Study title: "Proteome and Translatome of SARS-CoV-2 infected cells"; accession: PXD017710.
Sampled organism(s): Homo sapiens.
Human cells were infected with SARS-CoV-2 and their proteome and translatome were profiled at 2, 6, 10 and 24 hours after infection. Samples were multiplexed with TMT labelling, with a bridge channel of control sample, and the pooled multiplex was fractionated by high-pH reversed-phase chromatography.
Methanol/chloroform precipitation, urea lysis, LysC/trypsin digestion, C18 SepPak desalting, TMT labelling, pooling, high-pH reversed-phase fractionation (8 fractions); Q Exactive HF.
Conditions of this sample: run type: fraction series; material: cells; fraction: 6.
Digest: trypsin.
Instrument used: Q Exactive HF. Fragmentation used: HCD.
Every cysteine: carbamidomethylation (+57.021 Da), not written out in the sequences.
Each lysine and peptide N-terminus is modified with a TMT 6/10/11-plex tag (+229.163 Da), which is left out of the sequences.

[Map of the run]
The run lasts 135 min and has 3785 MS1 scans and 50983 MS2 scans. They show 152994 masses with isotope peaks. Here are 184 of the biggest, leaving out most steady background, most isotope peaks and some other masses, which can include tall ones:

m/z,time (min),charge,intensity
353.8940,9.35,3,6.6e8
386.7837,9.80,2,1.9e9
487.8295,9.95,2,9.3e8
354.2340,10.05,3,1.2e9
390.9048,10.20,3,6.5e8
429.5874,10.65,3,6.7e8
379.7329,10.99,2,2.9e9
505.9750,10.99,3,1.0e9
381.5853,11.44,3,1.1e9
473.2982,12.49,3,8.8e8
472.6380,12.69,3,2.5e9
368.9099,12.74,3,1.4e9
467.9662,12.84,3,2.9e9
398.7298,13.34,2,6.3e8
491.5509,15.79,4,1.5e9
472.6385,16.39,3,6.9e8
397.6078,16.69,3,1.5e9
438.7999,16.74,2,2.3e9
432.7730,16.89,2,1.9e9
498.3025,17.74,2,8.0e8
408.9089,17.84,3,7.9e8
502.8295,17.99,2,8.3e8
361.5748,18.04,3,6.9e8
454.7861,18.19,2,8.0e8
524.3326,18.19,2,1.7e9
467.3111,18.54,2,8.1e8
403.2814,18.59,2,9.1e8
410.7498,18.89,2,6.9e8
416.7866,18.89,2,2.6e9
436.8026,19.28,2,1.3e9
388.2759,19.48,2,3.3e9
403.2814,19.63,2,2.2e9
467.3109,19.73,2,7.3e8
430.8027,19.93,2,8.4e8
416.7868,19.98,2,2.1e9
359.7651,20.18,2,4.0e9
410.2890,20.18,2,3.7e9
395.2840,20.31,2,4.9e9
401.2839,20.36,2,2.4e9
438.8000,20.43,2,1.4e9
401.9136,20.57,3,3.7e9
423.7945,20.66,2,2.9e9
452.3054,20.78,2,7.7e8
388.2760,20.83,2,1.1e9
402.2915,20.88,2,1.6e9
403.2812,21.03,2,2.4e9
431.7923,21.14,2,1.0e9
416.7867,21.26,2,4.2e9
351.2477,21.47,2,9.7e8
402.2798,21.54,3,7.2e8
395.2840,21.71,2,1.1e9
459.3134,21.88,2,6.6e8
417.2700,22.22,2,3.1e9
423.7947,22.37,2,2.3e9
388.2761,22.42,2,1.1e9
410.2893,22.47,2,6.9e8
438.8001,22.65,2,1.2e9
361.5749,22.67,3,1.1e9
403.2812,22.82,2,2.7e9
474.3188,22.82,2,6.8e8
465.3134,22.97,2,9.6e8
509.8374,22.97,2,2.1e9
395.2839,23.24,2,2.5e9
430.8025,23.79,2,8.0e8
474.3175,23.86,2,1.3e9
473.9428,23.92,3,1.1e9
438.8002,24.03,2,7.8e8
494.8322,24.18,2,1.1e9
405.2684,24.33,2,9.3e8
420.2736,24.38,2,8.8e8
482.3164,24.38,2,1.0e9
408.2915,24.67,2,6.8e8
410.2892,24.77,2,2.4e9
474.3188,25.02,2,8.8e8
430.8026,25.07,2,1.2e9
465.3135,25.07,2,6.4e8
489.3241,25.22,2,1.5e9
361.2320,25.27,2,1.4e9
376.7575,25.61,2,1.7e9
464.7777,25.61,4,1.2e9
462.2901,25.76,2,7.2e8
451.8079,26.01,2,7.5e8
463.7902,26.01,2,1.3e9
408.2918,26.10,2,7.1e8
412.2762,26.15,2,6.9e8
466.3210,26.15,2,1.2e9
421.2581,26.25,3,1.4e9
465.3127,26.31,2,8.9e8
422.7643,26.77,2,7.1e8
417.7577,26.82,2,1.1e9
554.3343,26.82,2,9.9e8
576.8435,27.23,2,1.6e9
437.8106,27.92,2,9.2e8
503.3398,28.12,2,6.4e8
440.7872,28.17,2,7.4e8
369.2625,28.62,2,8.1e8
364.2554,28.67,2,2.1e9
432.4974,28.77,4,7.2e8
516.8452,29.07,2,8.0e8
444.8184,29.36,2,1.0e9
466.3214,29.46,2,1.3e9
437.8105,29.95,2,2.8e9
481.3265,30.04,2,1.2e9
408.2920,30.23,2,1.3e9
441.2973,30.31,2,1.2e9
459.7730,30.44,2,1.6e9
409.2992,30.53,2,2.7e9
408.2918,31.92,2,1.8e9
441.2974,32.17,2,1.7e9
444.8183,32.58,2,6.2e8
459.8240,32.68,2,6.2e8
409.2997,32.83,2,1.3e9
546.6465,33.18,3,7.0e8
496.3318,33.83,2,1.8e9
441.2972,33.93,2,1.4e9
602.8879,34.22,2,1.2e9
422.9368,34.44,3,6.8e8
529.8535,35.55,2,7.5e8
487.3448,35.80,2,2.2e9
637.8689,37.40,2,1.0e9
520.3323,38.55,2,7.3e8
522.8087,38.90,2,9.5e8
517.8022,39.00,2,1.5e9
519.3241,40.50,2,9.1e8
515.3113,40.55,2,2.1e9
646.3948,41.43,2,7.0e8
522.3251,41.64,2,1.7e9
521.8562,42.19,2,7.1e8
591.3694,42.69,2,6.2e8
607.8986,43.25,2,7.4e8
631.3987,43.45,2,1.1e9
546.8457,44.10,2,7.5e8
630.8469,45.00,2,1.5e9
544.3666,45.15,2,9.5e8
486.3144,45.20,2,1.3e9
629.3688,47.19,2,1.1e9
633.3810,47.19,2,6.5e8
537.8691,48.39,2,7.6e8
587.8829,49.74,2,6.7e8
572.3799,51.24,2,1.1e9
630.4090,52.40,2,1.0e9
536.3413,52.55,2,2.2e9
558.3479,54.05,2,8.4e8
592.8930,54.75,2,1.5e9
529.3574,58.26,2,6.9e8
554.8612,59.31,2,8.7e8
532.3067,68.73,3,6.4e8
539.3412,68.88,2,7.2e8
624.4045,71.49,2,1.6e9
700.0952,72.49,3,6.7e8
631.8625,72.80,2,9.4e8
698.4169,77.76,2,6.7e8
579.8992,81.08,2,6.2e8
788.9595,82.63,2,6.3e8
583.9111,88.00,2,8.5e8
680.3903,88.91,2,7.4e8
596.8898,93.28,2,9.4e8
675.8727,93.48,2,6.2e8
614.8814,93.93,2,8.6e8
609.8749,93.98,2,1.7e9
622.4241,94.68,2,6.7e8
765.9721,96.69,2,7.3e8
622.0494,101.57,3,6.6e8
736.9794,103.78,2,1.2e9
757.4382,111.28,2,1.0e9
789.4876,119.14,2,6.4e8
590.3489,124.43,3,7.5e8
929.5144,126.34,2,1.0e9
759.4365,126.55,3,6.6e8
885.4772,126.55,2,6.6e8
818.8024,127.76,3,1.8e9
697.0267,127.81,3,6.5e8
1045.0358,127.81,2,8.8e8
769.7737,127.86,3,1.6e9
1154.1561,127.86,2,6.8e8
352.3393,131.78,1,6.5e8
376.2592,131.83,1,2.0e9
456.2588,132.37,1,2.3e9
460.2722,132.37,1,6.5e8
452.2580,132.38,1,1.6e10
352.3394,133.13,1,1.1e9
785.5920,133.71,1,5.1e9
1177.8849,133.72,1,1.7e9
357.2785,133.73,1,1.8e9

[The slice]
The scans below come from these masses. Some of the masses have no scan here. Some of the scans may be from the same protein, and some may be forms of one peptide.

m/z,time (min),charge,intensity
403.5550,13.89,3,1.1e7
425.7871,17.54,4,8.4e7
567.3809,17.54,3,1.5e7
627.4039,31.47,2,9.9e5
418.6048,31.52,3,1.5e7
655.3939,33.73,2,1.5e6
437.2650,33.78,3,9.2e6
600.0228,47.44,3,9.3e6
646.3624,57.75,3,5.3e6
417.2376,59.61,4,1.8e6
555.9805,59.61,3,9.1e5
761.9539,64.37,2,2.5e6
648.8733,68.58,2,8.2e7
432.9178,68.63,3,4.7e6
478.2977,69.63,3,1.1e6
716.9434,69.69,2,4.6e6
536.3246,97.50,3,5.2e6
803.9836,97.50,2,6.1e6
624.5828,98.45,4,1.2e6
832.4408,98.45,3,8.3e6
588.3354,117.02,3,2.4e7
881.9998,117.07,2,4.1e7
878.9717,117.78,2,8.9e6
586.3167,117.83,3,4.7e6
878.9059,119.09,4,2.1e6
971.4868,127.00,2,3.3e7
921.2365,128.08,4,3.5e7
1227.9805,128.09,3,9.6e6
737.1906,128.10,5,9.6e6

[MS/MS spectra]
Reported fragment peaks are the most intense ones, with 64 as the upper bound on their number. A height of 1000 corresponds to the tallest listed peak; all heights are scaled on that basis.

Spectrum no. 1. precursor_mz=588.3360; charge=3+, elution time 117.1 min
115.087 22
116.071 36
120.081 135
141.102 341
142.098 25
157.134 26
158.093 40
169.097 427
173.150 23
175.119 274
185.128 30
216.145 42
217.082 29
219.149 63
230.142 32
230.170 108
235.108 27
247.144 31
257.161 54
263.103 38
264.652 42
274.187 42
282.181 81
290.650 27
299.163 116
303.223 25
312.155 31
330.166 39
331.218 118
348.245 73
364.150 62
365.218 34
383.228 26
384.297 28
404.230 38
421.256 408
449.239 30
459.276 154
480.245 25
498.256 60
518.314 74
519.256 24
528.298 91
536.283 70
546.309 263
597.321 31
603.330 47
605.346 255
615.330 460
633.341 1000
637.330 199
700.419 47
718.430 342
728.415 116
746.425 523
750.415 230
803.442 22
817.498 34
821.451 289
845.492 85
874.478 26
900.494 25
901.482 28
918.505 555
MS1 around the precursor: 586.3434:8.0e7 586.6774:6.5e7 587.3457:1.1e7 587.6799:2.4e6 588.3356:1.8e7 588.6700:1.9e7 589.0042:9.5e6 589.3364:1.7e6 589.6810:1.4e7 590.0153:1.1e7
What it could be:
1. TQSSLVPALTDFVR [confident, 99%]
Peaks accounted for:
175.119 → y1 +R
274.187 → y2 +V
421.256 → y3 +F
536.283 → y4 +D
637.330 → y5 +T
750.415 → y6 +L
821.451 → y7 +A
918.505 → y8 +P
331.218 → b1 +T
459.276 → b2 +Q
546.309 → b3 +S
633.341 → b4 +S
746.425 → b5 +L
845.492 → b6 +V
158.093 → y1-NH3
257.161 → y2-NH3
404.230 → y3-NH3
519.256 → y4-NH3
803.442 → y7-H2O
900.494 → y8-H2O
901.482 → y8-NH3
528.298 → b3-H2O
615.330 → b4-H2O
728.415 → b5-H2O
303.223 → a1
518.314 → a3
605.346 → a4
718.430 → a5
817.498 → a6
141.102 → int PA-CO
157.134 → int AL-CO
169.097 → int PA
185.128 → int AL
217.082 → int TD
219.149 → int FV-CO
235.108 → int DF-CO
247.144 → int FV
263.103 → int DF
282.181 → int PAL
312.155 → int LTD-H2O
330.166 → int LTD
364.150 → int TDF
383.228 → int PALT
498.256 → int PALTD
120.081 → Imm-F
230.170 → intact tag

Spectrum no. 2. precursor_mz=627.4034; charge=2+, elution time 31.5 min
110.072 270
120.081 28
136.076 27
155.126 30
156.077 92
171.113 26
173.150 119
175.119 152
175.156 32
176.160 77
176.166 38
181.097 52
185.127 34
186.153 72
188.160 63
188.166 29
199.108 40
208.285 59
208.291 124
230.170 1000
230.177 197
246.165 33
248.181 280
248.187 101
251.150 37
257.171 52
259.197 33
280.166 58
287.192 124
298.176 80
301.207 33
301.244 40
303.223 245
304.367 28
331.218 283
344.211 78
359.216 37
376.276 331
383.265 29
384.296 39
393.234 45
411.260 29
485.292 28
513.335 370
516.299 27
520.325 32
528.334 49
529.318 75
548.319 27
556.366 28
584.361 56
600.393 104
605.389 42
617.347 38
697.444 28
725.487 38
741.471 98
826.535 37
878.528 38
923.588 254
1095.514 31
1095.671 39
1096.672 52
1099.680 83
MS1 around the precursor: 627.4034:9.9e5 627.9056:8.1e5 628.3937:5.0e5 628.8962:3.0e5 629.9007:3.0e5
What it could be:
1. TPTVIHK [fairly confident, 90%]
Peaks accounted for:
376.276 → y1 +K
513.335 → y2 +H
725.487 → y4 +VI
826.535 → y5 +T
923.588 → y6 +P
331.218 → b1 +T
529.318 → b3 +PT
741.471 → b5 +VI
878.528 → b6 +H
303.223 → a1
280.166 → int PTV-H2O
298.176 → int PTV
411.260 → int PTVI
548.319 → int PTVIH
110.072 → Imm-H
230.170 → intact tag

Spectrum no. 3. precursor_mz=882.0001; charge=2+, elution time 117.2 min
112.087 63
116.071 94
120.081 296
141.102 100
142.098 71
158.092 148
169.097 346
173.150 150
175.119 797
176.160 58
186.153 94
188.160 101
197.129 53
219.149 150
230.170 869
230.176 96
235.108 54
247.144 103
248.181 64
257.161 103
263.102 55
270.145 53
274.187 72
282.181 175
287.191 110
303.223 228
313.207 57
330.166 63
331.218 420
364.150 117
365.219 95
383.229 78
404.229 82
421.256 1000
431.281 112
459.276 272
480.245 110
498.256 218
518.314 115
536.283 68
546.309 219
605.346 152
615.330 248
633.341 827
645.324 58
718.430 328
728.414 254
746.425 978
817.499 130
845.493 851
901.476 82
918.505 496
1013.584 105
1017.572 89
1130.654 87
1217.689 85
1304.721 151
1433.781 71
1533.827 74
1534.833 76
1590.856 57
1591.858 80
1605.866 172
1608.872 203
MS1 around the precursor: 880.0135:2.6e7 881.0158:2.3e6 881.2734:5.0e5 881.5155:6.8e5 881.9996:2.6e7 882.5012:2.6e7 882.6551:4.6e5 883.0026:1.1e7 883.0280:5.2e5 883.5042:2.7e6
The same neutral mass as scan 1, at another charge and at about the same time. Shared peaks include that scan's b4, b5, b6, y1, y2, y3, y4 and y8.
What it could be:
1. TQSSLVPALTDFVR [confident, 99%]
Peaks accounted for:
175.119 → y1 +R
274.187 → y2 +V
421.256 → y3 +F
536.283 → y4 +D
918.505 → y8
1017.572 → y9 +V
1130.654 → y10 +L
1217.689 → y11 +S
1304.721 → y12 +S
331.218 → b1 +T
459.276 → b2 +Q
546.309 → b3 +S
633.341 → b4 +S
746.425 → b5 +L
845.493 → b6 +V
1013.584 → b8 +PA
158.092 → y1-NH3
257.161 → y2-NH3
404.229 → y3-NH3
901.476 → y8-NH3
615.330 → b4-H2O
728.414 → b5-H2O
303.223 → a1
431.281 → a2
518.314 → a3
605.346 → a4
718.430 → a5
817.499 → a6
141.102 → int PA-CO
169.097 → int PA
197.129 → int VP
219.149 → int FV-CO
235.108 → int DF-CO
247.144 → int FV
263.102 → int DF
282.181 → int PAL
330.166 → int LTD
364.150 → int TDF
383.229 → int PALT
498.256 → int PALTD
645.324 → int PALTDF
112.087 → Imm-R-NH3
120.081 → Imm-F
230.170 → intact tag

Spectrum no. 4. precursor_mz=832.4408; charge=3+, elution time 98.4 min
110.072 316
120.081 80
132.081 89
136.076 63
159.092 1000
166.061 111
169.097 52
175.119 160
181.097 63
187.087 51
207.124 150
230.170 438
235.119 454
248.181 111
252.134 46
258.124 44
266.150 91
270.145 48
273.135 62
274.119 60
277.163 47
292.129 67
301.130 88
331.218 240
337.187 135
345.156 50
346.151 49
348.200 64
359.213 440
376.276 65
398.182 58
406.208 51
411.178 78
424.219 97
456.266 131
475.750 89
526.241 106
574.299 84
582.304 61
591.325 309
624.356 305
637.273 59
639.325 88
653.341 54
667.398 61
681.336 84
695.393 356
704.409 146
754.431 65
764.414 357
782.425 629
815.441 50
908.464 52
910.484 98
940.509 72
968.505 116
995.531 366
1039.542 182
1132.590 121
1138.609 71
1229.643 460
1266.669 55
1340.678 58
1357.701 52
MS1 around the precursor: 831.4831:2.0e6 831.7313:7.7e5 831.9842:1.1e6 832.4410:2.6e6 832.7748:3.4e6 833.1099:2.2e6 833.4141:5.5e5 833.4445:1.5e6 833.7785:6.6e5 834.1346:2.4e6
What it could be:
1. EPPAASWAVQPHYQLPTAFR [confident, 99%]
Peaks accounted for:
175.119 → y1 +R
591.325 → y5
704.409 → y6 +L
995.531 → y8 +YQ
1132.590 → y9 +H
1229.643 → y10 +P
1357.701 → y11 +Q
764.414 → y13++ +AV
359.213 → b1 +E
456.266 → b2 +P
624.356 → b4 +PA
695.393 → b5 +A
782.425 → b6 +S
968.505 → b7 +W
1039.542 → b8 +A
1138.609 → b9 +V
1266.669 → b10 +Q
574.299 → y5-NH3
815.441 → y7-NH3
1340.678 → y11-NH3
331.218 → a1
667.398 → a5
754.431 → a6
940.509 → a7
169.097 → int PA
207.124 → int PH-CO
235.119 → int PH
252.134 → int PTA-H2O
258.124 → int WA
266.150 → int PPA
270.145 → int PTA
273.135 → int HY-CO
274.119 → int SW
292.129 → int YQ
301.130 → int HY
337.187 → int PPAA
345.156 → int ASW
398.182 → int PHY
424.219 → int PPAAS
526.241 → int QPHY
639.325 → int PHYQL
110.072 → Imm-H
120.081 → Imm-F
136.076 → Imm-Y
159.092 → Imm-W
230.170 → intact tag

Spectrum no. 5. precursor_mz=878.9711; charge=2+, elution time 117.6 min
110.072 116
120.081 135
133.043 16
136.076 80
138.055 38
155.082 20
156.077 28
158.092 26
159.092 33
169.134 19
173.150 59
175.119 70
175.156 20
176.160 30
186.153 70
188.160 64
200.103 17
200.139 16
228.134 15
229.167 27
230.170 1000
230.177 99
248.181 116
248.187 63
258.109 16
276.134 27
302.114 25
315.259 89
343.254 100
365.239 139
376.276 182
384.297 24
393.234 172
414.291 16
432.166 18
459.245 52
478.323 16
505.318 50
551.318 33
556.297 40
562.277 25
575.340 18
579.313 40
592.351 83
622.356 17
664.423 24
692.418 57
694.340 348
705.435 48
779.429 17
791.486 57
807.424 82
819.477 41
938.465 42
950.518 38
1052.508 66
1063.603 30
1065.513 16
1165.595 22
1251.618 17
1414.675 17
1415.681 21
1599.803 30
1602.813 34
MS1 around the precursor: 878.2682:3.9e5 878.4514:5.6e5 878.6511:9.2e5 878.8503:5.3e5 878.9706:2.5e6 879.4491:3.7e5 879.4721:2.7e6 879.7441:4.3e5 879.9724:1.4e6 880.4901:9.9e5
What it could be:
1. YWDLMNLSEK [confident, 99%]
Peaks accounted for:
376.276 → y1 +K
505.318 → y2 +E
592.351 → y3 +S
705.435 → y4 +L
819.477 → y5 +N
950.518 → y6 +M
1063.603 → y7 +L
393.234 → b1 +Y
579.313 → b2 +W
694.340 → b3 +D
807.424 → b4 +L
938.465 → b5 +M
1052.508 → b6 +N
1165.595 → b7 +L
365.239 → a1
551.318 → a2
779.429 → a4
136.076 → Imm-Y
159.092 → Imm-W
230.170 → intact tag

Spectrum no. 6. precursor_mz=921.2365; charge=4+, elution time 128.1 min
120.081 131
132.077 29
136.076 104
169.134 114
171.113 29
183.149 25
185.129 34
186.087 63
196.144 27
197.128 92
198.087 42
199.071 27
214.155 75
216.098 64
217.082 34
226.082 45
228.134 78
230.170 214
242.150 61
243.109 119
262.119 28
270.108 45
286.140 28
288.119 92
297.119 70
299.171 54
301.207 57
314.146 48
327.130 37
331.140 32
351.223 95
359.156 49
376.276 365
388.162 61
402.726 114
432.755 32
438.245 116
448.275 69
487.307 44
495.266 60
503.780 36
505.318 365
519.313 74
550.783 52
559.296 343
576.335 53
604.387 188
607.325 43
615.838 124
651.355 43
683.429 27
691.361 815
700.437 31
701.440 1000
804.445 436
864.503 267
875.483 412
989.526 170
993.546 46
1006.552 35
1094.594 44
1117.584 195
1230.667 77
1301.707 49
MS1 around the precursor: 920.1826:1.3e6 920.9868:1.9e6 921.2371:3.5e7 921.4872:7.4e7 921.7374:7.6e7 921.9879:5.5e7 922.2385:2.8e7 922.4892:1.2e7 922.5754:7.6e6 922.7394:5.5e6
What it could be:
1. AFAGDIANQLATDAVQILGGNGFNTEYPVEK [confident, 99%]
Peaks accounted for:
376.276 → y1 +K
505.318 → y2 +E
604.387 → y3 +V
701.440 → y4 +P
351.223 → y4++
864.503 → y5 +Y
432.755 → y5++
993.546 → y6 +E
1094.594 → y7 +T
301.207 → b1 +A
448.275 → b2 +F
519.313 → b3 +A
576.335 → b4 +G
691.361 → b5 +D
804.445 → b6 +I
875.483 → b7 +A
989.526 → b8 +N
1117.584 → b9 +Q
1230.667 → b10 +L
1301.707 → b11 +A
487.307 → y2-H2O
683.429 → y4-H2O
169.134 → int PV-CO
171.113 → int AV
185.129 → int IA
186.087 → int AN
197.128 → int PV
198.087 → int NT-H2O
199.071 → int TD-H2O
214.155 → int QL-CO
216.098 → int NT
217.082 → int TD
228.134 → int VQ
242.150 → int QL
243.109 → int NQ
262.119 → int FN
270.108 → int ATD-H2O
286.140 → int GDI
288.119 → int ATD
299.171 → int IAN
314.146 → int ANQ
359.156 → int ATDA
120.081 → Imm-F
136.076 → Imm-Y
230.170 → intact tag

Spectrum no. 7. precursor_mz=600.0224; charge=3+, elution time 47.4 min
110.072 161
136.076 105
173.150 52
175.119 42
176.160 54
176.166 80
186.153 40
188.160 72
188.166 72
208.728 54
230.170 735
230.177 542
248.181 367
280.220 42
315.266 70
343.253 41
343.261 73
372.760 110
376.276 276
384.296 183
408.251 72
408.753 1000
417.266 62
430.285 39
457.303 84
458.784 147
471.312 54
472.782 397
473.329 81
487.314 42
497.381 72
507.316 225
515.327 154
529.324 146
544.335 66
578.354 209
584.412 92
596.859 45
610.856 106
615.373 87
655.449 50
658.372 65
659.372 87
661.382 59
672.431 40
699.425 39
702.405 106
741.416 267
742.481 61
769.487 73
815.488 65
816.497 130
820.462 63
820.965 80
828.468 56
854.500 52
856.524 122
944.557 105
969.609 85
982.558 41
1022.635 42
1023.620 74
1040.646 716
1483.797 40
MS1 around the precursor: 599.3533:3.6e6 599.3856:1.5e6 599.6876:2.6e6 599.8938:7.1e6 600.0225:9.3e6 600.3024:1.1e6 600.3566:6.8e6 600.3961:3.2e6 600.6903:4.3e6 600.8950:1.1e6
What it could be:
1. KNDQIYAMK [confident, 99%]
Peaks accounted for:
376.276 → y1 +K
507.316 → y2 +M
578.354 → y3 +A
741.416 → y4 +Y
854.500 → y5 +I
982.558 → y6 +Q
816.497 → b3 +KND
408.753 → b3++
944.557 → b4 +Q
472.782 → b4++
529.324 → b5++ +I
610.856 → b6++ +Y
136.076 → Imm-Y
230.170 → intact tag

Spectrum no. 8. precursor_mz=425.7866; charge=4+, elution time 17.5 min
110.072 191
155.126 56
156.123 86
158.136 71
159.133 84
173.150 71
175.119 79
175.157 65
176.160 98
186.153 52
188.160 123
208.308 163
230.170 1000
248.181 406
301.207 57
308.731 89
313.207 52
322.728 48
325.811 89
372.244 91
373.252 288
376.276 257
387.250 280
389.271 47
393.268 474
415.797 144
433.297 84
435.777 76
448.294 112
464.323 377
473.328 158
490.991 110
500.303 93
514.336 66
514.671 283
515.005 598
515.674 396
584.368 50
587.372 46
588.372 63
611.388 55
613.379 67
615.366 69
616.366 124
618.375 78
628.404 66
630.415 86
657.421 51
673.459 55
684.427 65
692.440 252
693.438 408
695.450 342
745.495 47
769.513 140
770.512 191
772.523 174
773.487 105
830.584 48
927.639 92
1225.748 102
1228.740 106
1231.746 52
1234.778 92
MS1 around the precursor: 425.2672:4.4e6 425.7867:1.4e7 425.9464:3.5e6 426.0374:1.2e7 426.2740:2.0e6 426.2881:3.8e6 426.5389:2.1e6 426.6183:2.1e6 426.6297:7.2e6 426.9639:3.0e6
What it could be:
1. GKEPPKK [fairly confident, 90%]
Peaks accounted for:
376.276 → y1 +K
830.584 → y3 +PK
415.797 → y3++
927.639 → y4 +P
464.323 → y4++
322.728 → b2++ +GK
773.487 → b3 +E
387.250 → b3++
435.777 → b4++ +P
745.495 → a3
230.170 → intact tag

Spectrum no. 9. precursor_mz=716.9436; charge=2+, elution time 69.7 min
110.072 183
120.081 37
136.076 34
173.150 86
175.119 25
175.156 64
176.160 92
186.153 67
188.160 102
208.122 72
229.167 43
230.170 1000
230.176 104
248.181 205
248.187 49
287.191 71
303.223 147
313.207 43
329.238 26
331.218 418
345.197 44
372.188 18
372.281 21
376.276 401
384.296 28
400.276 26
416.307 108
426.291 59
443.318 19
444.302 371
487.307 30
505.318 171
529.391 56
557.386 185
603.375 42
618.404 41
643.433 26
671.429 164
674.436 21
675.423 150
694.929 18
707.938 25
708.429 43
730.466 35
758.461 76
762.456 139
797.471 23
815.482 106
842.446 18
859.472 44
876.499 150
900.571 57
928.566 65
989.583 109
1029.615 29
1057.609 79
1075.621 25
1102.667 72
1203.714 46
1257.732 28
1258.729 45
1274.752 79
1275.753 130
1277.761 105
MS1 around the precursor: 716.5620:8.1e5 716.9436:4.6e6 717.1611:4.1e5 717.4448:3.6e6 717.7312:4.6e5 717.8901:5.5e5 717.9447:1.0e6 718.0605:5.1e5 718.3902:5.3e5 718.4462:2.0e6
What it could be:
1. TLLNSGLEK [confident, 99%]
Peaks accounted for:
376.276 → y1 +K
505.318 → y2 +E
618.404 → y3 +L
675.423 → y4 +G
762.456 → y5 +S
876.499 → y6 +N
989.583 → y7 +L
1102.667 → y8 +L
331.218 → b1 +T
444.302 → b2 +L
557.386 → b3 +L
671.429 → b4 +N
758.461 → b5 +S
815.482 → b6 +G
928.566 → b7 +L
1057.609 → b8 +E
487.307 → y2-H2O
859.472 → y6-NH3
426.291 → b2-H2O
797.471 → b6-H2O
303.223 → a1
416.307 → a2
529.391 → a3
643.433 → a4
730.466 → a5
900.571 → a7
1029.615 → a8
707.938 → precursor-H2O++
708.429 → precursor-NH3++
372.188 → int LNSG
230.170 → intact tag

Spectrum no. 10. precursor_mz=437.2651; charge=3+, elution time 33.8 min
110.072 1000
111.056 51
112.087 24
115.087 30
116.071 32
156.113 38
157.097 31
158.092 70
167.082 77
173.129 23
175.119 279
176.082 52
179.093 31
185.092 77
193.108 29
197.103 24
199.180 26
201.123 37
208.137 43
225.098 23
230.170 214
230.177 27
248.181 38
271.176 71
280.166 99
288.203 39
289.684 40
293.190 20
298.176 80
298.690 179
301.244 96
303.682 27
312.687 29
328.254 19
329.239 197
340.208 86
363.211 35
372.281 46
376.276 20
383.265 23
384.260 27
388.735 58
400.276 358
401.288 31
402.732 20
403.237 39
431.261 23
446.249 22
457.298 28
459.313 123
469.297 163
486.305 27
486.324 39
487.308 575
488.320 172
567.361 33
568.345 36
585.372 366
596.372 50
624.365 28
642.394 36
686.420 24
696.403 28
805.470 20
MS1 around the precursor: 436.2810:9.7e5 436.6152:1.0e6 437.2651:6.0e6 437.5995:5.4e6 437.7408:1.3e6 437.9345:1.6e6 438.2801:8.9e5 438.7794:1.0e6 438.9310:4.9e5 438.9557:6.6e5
What it could be:
1. VASHTPSLLR [confident, 99%]
Peaks accounted for:
175.119 → y1 +R
288.203 → y2 +L
401.288 → y3 +L
488.320 → y4 +S
585.372 → y5 +P
293.190 → y5++
686.420 → y6 +T
329.239 → b1 +V
400.276 → b2 +A
487.308 → b3 +S
624.365 → b4 +H
312.687 → b4++
363.211 → b5++ +T
158.092 → y1-NH3
271.176 → y2-NH3
384.260 → y3-NH3
567.361 → y5-H2O
805.470 → y7-H2O
403.237 → y7-H2O++
469.297 → b3-H2O
303.682 → b4-H2O++
402.732 → b6-H2O++
446.249 → b7-H2O++
301.244 → a1
372.281 → a2
459.313 → a3
596.372 → a4
431.261 → precursor-H2O+++
157.097 → int PS-CO
167.082 → int PS-H2O
173.129 → int SL-CO
185.092 → int PS
197.103 → int SH-CO
201.123 → int SL
225.098 → int SH
280.166 → int PSL-H2O
298.176 → int PSL
110.072 → Imm-H
112.087 → Imm-R-NH3
230.170 → intact tag

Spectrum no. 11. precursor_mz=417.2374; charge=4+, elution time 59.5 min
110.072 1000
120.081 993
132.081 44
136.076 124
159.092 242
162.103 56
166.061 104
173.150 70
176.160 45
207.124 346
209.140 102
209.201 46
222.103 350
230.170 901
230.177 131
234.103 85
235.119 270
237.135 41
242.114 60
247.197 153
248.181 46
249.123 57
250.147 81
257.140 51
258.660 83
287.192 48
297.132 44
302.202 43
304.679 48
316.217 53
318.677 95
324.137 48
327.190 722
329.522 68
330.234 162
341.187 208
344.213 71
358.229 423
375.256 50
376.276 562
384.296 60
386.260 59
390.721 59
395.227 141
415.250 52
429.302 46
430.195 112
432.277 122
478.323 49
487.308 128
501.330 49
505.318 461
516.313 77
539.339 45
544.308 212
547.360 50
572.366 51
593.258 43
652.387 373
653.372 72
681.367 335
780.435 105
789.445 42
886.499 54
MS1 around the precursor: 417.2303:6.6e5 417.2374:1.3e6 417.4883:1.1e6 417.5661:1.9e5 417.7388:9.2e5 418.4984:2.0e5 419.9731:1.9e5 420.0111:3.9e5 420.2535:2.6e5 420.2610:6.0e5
What it could be:
1. QWHVPHFEK [confident, 99%]
Peaks accounted for:
376.276 → y1 +K
505.318 → y2 +E
652.387 → y3 +F
789.445 → y4 +H
395.227 → y4++
886.499 → y5 +P
358.229 → b1 +Q
544.308 → b2 +W
681.367 → b3 +H
341.187 → b3++
780.435 → b4 +V
390.721 → b4++
487.308 → y2-H2O
330.234 → a1
516.313 → a2
653.372 → a3
207.124 → int PH-CO
209.140 → int HV-CO
235.119 → int PH
237.135 → int HV
110.072 → Imm-H
120.081 → Imm-F
159.092 → Imm-W
230.170 → intact tag

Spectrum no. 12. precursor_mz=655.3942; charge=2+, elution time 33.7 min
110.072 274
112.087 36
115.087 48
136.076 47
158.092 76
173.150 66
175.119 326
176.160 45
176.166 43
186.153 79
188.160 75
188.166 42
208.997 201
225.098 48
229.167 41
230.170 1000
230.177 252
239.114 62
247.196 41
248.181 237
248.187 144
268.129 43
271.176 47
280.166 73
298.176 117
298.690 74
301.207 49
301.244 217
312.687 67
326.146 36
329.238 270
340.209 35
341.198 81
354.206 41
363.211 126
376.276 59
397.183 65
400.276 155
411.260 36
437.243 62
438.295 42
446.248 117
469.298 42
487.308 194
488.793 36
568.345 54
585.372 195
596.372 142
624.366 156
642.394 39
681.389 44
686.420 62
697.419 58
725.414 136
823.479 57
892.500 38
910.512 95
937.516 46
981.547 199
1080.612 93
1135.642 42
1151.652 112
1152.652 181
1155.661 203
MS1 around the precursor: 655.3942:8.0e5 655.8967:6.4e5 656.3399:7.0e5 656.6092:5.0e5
The same neutral mass as scan 10, in a different charge state and at about the same time. Shared peaks include that scan's b1, b2, b3, b4, b5++, y1, y5 and y6.
What it could be:
1. VASHTPSLLR [confident, 99%]
Peaks accounted for:
175.119 → y1 +R
585.372 → y5
686.420 → y6 +T
823.479 → y7 +H
910.512 → y8 +S
981.547 → y9 +A
329.238 → b1 +V
400.276 → b2 +A
487.308 → b3 +S
624.366 → b4 +H
725.414 → b5 +T
363.211 → b5++
158.092 → y1-NH3
271.176 → y2-NH3
892.500 → y8-H2O
469.298 → b3-H2O
354.206 → b5-H2O++
446.248 → b7-H2O++
301.244 → a1
596.372 → a4
697.419 → a5
280.166 → int PSL-H2O
298.176 → int PSL
326.146 → int SHT
397.183 → int ASHT
411.260 → int PSLL
110.072 → Imm-H
112.087 → Imm-R-NH3
230.170 → intact tag

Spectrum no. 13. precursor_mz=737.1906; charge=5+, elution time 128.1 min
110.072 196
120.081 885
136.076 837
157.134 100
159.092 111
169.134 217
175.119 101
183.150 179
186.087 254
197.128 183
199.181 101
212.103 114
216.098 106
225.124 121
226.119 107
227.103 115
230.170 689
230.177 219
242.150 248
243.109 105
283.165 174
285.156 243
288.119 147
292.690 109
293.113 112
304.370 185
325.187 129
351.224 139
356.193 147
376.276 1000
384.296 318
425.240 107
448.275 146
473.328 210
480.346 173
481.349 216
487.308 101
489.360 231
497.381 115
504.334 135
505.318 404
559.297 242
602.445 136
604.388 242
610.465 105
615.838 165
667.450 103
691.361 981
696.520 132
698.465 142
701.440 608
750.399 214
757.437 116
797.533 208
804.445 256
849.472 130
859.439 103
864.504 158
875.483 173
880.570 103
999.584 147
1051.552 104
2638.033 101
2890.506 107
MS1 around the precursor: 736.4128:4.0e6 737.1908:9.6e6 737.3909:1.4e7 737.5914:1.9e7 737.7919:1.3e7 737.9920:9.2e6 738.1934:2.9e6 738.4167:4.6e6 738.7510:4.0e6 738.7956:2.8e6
Same neutral mass as scan 6, at another charge and at about the same time. Shared peaks include that scan's b6, b7, y1, y2, y3, y4, y4++ and y5.
What it could be:
1. AFAGDIANQLATDAVQILGGNGFNTEYPVEK [fairly confident, 90%]
Peaks accounted for:
376.276 → y1 +K
505.318 → y2 +E
604.388 → y3 +V
701.440 → y4 +P
351.224 → y4++
864.504 → y5 +Y
448.275 → b2 +AF
691.361 → b5 +AGD
804.445 → b6 +I
875.483 → b7 +A
487.308 → y2-H2O
169.134 → int PV-CO
186.087 → int AN
197.128 → int PV
216.098 → int NT
242.150 → int QL
243.109 → int NQ
288.119 → int ATD
293.113 → int EY
356.193 → int NQL
120.081 → Imm-F
136.076 → Imm-Y
230.170 → intact tag

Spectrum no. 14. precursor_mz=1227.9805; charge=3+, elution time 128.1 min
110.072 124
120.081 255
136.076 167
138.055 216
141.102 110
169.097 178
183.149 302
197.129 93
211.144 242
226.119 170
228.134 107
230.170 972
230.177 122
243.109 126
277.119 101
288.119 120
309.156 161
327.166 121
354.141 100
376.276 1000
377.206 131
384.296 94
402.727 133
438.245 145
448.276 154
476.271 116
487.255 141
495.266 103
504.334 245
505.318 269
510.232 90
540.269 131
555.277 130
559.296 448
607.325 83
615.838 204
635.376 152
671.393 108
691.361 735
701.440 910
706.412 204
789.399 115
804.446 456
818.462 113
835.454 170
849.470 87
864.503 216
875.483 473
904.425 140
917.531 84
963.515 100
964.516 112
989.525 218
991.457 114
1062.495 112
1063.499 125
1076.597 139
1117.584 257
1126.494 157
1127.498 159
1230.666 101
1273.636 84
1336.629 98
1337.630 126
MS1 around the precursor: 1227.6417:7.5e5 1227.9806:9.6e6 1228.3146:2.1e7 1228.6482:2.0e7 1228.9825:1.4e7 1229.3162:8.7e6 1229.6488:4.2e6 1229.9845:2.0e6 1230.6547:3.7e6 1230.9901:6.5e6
Same neutral mass as scan 6, in a different charge state and at about the same time. Recurring here: scan 6's b7, b8, b9, b10, y1, y2, y4 and y5.
What it could be:
1. AFAGDIANQLATDAVQILGGNGFNTEYPVEK [fairly confident, 90%]
Peaks accounted for:
376.276 → y1 +K
505.318 → y2 +E
701.440 → y4 +PV
864.503 → y5 +Y
448.276 → b2 +AF
691.361 → b5 +AGD
804.446 → b6 +I
875.483 → b7 +A
989.525 → b8 +N
1117.584 → b9 +Q
1230.666 → b10 +L
197.129 → int PV
228.134 → int VQ
243.109 → int NQ
288.119 → int ATD
120.081 → Imm-F
136.076 → Imm-Y
230.170 → intact tag

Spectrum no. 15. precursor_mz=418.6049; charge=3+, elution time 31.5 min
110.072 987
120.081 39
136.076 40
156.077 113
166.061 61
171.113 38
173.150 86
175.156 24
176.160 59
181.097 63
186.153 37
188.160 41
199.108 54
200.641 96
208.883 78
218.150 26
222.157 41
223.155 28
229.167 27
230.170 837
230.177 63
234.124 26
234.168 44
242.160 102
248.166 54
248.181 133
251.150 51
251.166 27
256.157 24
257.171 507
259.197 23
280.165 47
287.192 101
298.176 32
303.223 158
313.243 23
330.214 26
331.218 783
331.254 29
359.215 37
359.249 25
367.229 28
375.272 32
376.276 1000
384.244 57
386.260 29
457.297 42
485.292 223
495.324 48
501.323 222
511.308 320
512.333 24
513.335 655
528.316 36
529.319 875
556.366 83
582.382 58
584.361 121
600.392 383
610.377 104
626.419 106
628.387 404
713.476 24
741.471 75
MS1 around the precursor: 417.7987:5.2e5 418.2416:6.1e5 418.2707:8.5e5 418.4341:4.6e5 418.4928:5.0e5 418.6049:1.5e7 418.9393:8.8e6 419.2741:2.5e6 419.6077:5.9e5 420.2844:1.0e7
The same neutral mass as scan 2, at another charge and at about the same time. The peaks in common include that scan's b1, b3, b5, y1 and y2.
What it could be:
1. TPTVIHK [fairly confident, 95%]
Peaks accounted for:
376.276 → y1 +K
513.335 → y2 +H
257.171 → y2++
626.419 → y3 +I
331.218 → b1 +T
529.319 → b3 +PT
628.387 → b4 +V
741.471 → b5 +I
359.249 → y1-NH3
495.324 → y2-H2O
511.308 → b3-H2O
610.377 → b4-H2O
303.223 → a1
501.323 → a3
600.392 → a4
713.476 → a5
171.113 → int PT-CO
181.097 → int PT-H2O
199.108 → int PT
223.155 → int IH-CO
251.150 → int IH
280.165 → int PTV-H2O
298.176 → int PTV
110.072 → Imm-H
230.170 → intact tag

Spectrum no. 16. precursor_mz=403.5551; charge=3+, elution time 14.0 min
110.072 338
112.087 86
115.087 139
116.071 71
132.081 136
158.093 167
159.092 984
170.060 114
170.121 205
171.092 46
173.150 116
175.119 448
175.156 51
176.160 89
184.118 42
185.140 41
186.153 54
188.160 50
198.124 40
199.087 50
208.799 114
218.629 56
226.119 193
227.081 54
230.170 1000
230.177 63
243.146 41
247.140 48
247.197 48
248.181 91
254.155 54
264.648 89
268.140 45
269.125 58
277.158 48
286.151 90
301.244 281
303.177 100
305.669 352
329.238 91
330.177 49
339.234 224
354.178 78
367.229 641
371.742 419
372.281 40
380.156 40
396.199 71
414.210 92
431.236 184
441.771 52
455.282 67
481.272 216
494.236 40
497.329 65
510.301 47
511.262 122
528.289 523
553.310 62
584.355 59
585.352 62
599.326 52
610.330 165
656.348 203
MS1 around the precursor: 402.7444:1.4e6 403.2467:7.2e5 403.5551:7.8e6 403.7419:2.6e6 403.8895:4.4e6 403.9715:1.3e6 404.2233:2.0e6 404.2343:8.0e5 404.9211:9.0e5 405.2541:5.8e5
What it could be:
1. HWGAPQQR [confident, 99%]
Peaks accounted for:
175.119 → y1 +R
303.177 → y2 +Q
431.236 → y3 +Q
528.289 → y4 +P
264.648 → y4++
599.326 → y5 +A
656.348 → y6 +G
367.229 → b1 +H
184.118 → b1++
553.310 → b2 +W
277.158 → b2++
610.330 → b3 +G
305.669 → b3++
158.093 → y1-NH3
286.151 → y2-NH3
414.210 → y3-NH3
511.262 → y4-NH3
339.234 → a1
198.124 → int PQ-CO
226.119 → int PQ
354.178 → int PQQ
110.072 → Imm-H
112.087 → Imm-R-NH3
159.092 → Imm-W
230.170 → intact tag

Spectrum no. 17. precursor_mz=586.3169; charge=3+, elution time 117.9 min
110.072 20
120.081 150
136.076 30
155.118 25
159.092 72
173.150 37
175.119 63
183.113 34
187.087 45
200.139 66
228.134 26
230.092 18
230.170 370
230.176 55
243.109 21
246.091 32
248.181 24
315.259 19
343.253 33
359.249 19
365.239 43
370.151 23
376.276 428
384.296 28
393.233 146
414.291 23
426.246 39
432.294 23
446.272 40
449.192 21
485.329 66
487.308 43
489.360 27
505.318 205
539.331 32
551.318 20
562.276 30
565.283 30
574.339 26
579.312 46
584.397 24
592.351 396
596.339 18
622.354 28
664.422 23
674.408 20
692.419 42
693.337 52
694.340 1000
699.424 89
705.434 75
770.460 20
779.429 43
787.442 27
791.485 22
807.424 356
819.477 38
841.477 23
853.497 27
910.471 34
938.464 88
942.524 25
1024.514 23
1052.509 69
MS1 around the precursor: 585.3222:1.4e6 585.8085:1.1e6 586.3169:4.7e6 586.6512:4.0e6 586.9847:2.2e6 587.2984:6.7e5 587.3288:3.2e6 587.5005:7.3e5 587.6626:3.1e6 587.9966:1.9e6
Same neutral mass as scan 5, at another charge and at about the same time. The peaks in common include scan 5's b4, b5, b6, y1, y2, y3, y4 and y5.
What it could be:
1. YWDLMNLSEK [confident, 99%]
Peaks accounted for:
376.276 → y1 +K
505.318 → y2 +E
592.351 → y3 +S
705.434 → y4 +L
819.477 → y5 +N
393.233 → b1 +Y
579.312 → b2 +W
694.340 → b3 +D
807.424 → b4 +L
938.464 → b5 +M
1052.509 → b6 +N
359.249 → y1-NH3
487.308 → y2-H2O
574.339 → y3-H2O
365.239 → a1
551.318 → a2
779.429 → a4
910.471 → a5
1024.514 → a6
200.139 → int NL-CO
228.134 → int NL
246.091 → int MN
136.076 → Imm-Y
159.092 → Imm-W
230.170 → intact tag

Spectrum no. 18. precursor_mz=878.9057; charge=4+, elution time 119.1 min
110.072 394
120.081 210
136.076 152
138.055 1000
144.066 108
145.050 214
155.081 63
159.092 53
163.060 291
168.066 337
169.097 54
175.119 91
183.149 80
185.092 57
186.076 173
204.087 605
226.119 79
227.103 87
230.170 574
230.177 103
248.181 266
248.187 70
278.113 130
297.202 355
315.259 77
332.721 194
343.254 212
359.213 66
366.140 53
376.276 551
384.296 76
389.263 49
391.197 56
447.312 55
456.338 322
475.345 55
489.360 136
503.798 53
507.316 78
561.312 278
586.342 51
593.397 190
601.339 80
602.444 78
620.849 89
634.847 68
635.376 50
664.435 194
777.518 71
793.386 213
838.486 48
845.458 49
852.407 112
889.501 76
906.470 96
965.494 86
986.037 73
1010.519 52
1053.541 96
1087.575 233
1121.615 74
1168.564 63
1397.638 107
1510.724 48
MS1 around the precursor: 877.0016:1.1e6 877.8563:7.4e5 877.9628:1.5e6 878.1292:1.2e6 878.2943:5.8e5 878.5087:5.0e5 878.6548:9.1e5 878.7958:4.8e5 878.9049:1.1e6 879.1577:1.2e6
What it could be:
1. LLHALGGDDFLGMLN(HexNAc2Hex7)R at M+1 [fairly confident, 90%]
Peaks accounted for:
175.119 → y1 +R
965.494 → y8
343.254 → b1 +L
456.338 → b2 +L
593.397 → b3 +H
297.202 → b3++
664.435 → b4 +A
332.721 → b4++
777.518 → b5 +L
389.263 → b5++
503.798 → b8++ +GGD
1121.615 → b9 +D
561.312 → b9++
634.847 → b10++ +F
315.259 → a1
138.055 → ox HexNAc fragment
144.066 → ox HexNAc fragment
168.066 → ox HexNAc-2H2O
186.076 → ox HexNAc-H2O
204.087 → ox HexNAc
366.140 → ox HexHexNAc
986.037 → Y0++
1087.575 → Y1++
110.072 → Imm-H
120.081 → Imm-F
230.170 → intact tag

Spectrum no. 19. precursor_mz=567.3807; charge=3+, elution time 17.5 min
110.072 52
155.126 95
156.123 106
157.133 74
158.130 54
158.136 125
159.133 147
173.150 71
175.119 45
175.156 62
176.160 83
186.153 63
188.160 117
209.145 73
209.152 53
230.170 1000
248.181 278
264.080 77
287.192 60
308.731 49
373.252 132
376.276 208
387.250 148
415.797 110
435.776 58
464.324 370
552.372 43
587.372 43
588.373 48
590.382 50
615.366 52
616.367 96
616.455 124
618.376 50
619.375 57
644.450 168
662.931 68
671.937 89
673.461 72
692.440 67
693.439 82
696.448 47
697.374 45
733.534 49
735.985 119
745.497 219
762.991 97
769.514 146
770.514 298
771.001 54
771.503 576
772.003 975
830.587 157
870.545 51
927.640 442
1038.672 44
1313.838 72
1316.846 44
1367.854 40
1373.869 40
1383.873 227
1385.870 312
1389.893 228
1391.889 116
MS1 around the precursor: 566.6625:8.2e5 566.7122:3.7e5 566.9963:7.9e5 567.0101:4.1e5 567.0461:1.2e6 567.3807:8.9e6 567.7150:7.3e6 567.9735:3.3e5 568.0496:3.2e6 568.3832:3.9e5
Same neutral mass as scan 8, at another charge and at about the same time. The peaks in common include that scan's b3++, b4++, y1, y3, y3++, y4 and y4++.
What it could be:
1. GKEPPKK [confident, 99%]
Peaks accounted for:
376.276 → y1 +K
733.534 → y2 +K
830.587 → y3 +P
415.797 → y3++
927.640 → y4 +P
464.324 → y4++
287.192 → b1 +G
644.450 → b2 +K
387.250 → b3++ +E
870.545 → b4 +P
435.776 → b4++
662.931 → b6++ +PK
1038.672 → y5-H2O
616.455 → a2
745.497 → a3
552.372 → int PPK
230.170 → intact tag

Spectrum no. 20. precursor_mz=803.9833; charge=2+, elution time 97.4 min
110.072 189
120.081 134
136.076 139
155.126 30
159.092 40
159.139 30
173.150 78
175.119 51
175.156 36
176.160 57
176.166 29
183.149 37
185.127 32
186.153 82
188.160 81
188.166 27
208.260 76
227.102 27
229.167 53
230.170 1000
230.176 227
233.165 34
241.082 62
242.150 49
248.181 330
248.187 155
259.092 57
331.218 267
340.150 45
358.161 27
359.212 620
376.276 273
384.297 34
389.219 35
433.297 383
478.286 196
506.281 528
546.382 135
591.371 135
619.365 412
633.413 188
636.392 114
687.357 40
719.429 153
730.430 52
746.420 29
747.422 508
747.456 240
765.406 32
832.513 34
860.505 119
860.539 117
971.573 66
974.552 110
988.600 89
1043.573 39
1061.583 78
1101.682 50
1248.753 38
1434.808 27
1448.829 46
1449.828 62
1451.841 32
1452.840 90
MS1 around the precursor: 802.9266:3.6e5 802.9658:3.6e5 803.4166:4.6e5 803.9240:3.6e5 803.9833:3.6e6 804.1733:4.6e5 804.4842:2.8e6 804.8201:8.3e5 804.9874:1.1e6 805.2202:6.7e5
What it could be:
1. EFLQINSLGK [confident, 99%]
Peaks accounted for:
376.276 → y1 +K
433.297 → y2 +G
546.382 → y3 +L
633.413 → y4 +S
747.456 → y5 +N
860.539 → y6 +I
988.600 → y7 +Q
1101.682 → y8 +L
1248.753 → y9 +F
359.212 → b1 +E
506.281 → b2 +F
619.365 → b3 +L
747.422 → b4 +Q
860.505 → b5 +I
974.552 → b6 +N
1061.583 → b7 +S
730.430 → y5-NH3
971.573 → y7-NH3
1043.573 → b7-H2O
331.218 → a1
478.286 → a2
591.371 → a3
719.429 → a4
832.513 → a5
242.150 → int LQ
389.219 → int FLQ
120.081 → Imm-F
230.170 → intact tag

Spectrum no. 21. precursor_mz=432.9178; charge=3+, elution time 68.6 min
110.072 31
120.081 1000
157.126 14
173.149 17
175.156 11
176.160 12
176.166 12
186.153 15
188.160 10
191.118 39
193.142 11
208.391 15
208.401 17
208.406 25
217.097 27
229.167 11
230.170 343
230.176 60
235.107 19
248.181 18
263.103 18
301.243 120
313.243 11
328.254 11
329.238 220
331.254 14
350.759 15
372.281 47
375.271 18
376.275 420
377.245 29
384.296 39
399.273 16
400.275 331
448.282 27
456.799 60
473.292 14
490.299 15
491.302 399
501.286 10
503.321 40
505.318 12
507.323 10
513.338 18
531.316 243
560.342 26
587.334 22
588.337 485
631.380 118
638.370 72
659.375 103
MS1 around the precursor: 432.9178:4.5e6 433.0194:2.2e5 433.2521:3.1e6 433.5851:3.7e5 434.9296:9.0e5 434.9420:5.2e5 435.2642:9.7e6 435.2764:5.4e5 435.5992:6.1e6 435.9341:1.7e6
What it could be:
1. VAMGAFDK [confident, 99%]
Peaks accounted for:
376.275 → y1 +K
491.302 → y2 +D
638.370 → y3 +F
329.238 → b1 +V
400.275 → b2 +A
531.316 → b3 +M
588.337 → b4 +G
659.375 → b5 +A
473.292 → y2-H2O
301.243 → a1
372.281 → a2
503.321 → a3
560.342 → a4
631.380 → a5
235.107 → int FD-CO
263.103 → int FD
120.081 → Imm-F
230.170 → intact tag

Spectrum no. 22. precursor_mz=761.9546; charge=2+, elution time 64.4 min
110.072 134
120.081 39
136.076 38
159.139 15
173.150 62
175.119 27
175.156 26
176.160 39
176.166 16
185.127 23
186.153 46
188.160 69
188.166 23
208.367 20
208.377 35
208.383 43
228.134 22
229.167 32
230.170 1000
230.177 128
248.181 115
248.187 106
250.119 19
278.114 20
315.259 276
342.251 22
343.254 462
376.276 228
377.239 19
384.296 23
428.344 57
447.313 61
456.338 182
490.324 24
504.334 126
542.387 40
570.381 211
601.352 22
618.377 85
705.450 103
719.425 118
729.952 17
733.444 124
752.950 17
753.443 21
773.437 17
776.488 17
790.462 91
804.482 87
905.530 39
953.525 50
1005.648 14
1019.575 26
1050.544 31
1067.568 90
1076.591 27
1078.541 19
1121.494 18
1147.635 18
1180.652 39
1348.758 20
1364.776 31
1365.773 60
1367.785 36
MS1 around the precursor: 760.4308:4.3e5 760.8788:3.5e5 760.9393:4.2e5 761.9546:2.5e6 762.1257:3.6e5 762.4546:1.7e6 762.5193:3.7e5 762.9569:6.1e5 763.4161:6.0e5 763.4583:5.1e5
What it could be:
1. LINYATNGAK [confident, 99%]
Peaks accounted for:
376.276 → y1 +K
447.313 → y2 +A
504.334 → y3 +G
618.377 → y4 +N
719.425 → y5 +T
790.462 → y6 +A
953.525 → y7 +Y
1067.568 → y8 +N
1180.652 → y9 +I
343.254 → b1 +L
456.338 → b2 +I
570.381 → b3 +N
733.444 → b4 +Y
804.482 → b5 +A
905.530 → b6 +T
1019.575 → b7 +N
1076.591 → b8 +G
1147.635 → b9 +A
601.352 → y4-NH3
773.437 → y6-NH3
1050.544 → y8-NH3
315.259 → a1
428.344 → a2
542.387 → a3
705.450 → a4
776.488 → a5
752.950 → precursor-H2O++
753.443 → precursor-NH3++
228.134 → int IN
250.119 → int NY-CO
278.114 → int NY
136.076 → Imm-Y
230.170 → intact tag

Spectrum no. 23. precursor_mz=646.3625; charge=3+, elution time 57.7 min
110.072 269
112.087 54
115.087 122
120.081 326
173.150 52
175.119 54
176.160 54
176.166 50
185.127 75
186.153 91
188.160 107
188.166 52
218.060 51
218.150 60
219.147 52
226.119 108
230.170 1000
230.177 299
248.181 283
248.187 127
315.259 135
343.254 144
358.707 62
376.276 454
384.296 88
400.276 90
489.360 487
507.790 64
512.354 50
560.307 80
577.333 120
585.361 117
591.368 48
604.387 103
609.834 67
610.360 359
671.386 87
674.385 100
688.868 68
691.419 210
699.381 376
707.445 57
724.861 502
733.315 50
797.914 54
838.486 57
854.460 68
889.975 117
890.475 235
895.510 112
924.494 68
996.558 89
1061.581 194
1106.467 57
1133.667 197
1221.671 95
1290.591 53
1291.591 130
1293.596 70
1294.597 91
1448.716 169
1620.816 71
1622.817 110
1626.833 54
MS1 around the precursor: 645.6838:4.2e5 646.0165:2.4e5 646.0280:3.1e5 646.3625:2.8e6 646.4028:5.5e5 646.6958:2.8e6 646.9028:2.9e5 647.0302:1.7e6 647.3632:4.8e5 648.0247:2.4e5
What it could be:
1. LGCRPQTGFSDIK [confident, 99%]
Peaks accounted for:
376.276 → y1 +K
489.360 → y2 +I
604.387 → y3 +D
691.419 → y4 +S
838.486 → y5 +F
895.510 → y6 +G
996.558 → y7 +T
1221.671 → y9 +PQ
797.914 → y12++ +GCR
343.254 → b1 +L
400.276 → b2 +G
560.307 → b3 +C
358.707 → b4++ +R
1448.716 → b11
724.861 → b11++
699.381 → b4-NH3
924.494 → b6-NH3
315.259 → a1
112.087 → Imm-R-NH3
120.081 → Imm-F
230.170 → intact tag

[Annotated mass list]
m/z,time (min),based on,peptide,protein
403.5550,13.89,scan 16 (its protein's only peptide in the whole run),HWGAPQQR,PEX16 (rests on one peptide)
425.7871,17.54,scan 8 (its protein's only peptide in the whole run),GKEPPKK,HNRNPDL (rests on one peptide)
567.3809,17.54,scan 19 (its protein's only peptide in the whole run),GKEPPKK,HNRNPDL (rests on one peptide)
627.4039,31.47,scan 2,TPTVIHK,GTPBP4
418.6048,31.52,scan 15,TPTVIHK,GTPBP4
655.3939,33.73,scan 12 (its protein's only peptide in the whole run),VASHTPSLLR,BID (rests on one peptide)
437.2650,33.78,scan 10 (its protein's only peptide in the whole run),VASHTPSLLR,BID (rests on one peptide)
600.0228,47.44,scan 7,KNDQIYAMK,PRKCZ
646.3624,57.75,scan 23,LGCRPQTGFSDIK,PRKCZ
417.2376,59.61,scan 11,QWHVPHFEK,SPATA20
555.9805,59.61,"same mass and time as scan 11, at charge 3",QWHVPHFEK,SPATA20
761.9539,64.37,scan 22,LINYATNGAK,SPATA20
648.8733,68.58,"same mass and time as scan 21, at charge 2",VAMGAFDK,ACADM
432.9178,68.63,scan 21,VAMGAFDK,ACADM
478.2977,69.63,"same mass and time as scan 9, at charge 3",TLLNSGLEK,SPATA20
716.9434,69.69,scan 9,TLLNSGLEK,SPATA20
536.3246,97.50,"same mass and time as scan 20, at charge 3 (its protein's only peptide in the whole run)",EFLQINSLGK,GSTT2B (or a close relative) (rests on one peptide)
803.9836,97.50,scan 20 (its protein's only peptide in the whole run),EFLQINSLGK,GSTT2B (or a close relative) (rests on one peptide)
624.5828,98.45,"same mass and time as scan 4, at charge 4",EPPAASWAVQPHYQLPTAFR,PM20D2
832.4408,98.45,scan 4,EPPAASWAVQPHYQLPTAFR,PM20D2
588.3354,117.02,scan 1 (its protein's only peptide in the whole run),TQSSLVPALTDFVR,CUTA (rests on one peptide)
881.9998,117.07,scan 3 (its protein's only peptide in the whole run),TQSSLVPALTDFVR,CUTA (rests on one peptide)
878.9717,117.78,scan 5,YWDLMNLSEK,GTPBP4
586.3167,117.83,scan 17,YWDLMNLSEK,GTPBP4
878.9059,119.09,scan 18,LLHALGGDDFLGMLN(HexNAc2Hex7)R at M+1,PCYOX1
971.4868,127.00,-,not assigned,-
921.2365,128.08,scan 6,AFAGDIANQLATDAVQILGGNGFNTEYPVEK,ACADM
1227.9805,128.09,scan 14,AFAGDIANQLATDAVQILGGNGFNTEYPVEK,ACADM
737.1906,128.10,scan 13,AFAGDIANQLATDAVQILGGNGFNTEYPVEK,ACADM

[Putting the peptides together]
- Scans 2, 5, 15 and 17: 2 peptides of GTP-binding protein 4 (GTPBP4, Q9BZE4). These scans cover residues 30-36 and 416-425 of its 634 residues.
- Scans 6, 13, 14 and 21: 2 peptides of Medium-chain specific acyl-CoA dehydrogenase, mitochondrial (ACADM, P11310). These scans cover residues 272-279 and 359-389 of its 421 residues.
- Scans 7 and 23: 2 peptides of Protein kinase C zeta type (PRKCZ, Q05513). These scans cover residues 273-281 and 501-513 of its 592 residues.
- Scans 9, 11 and 22: 3 peptides of Spermatogenesis-associated protein 20 (SPATA20, Q8TB22). These scans cover residues 325-333, 479-487 and 528-537 of its 786 residues.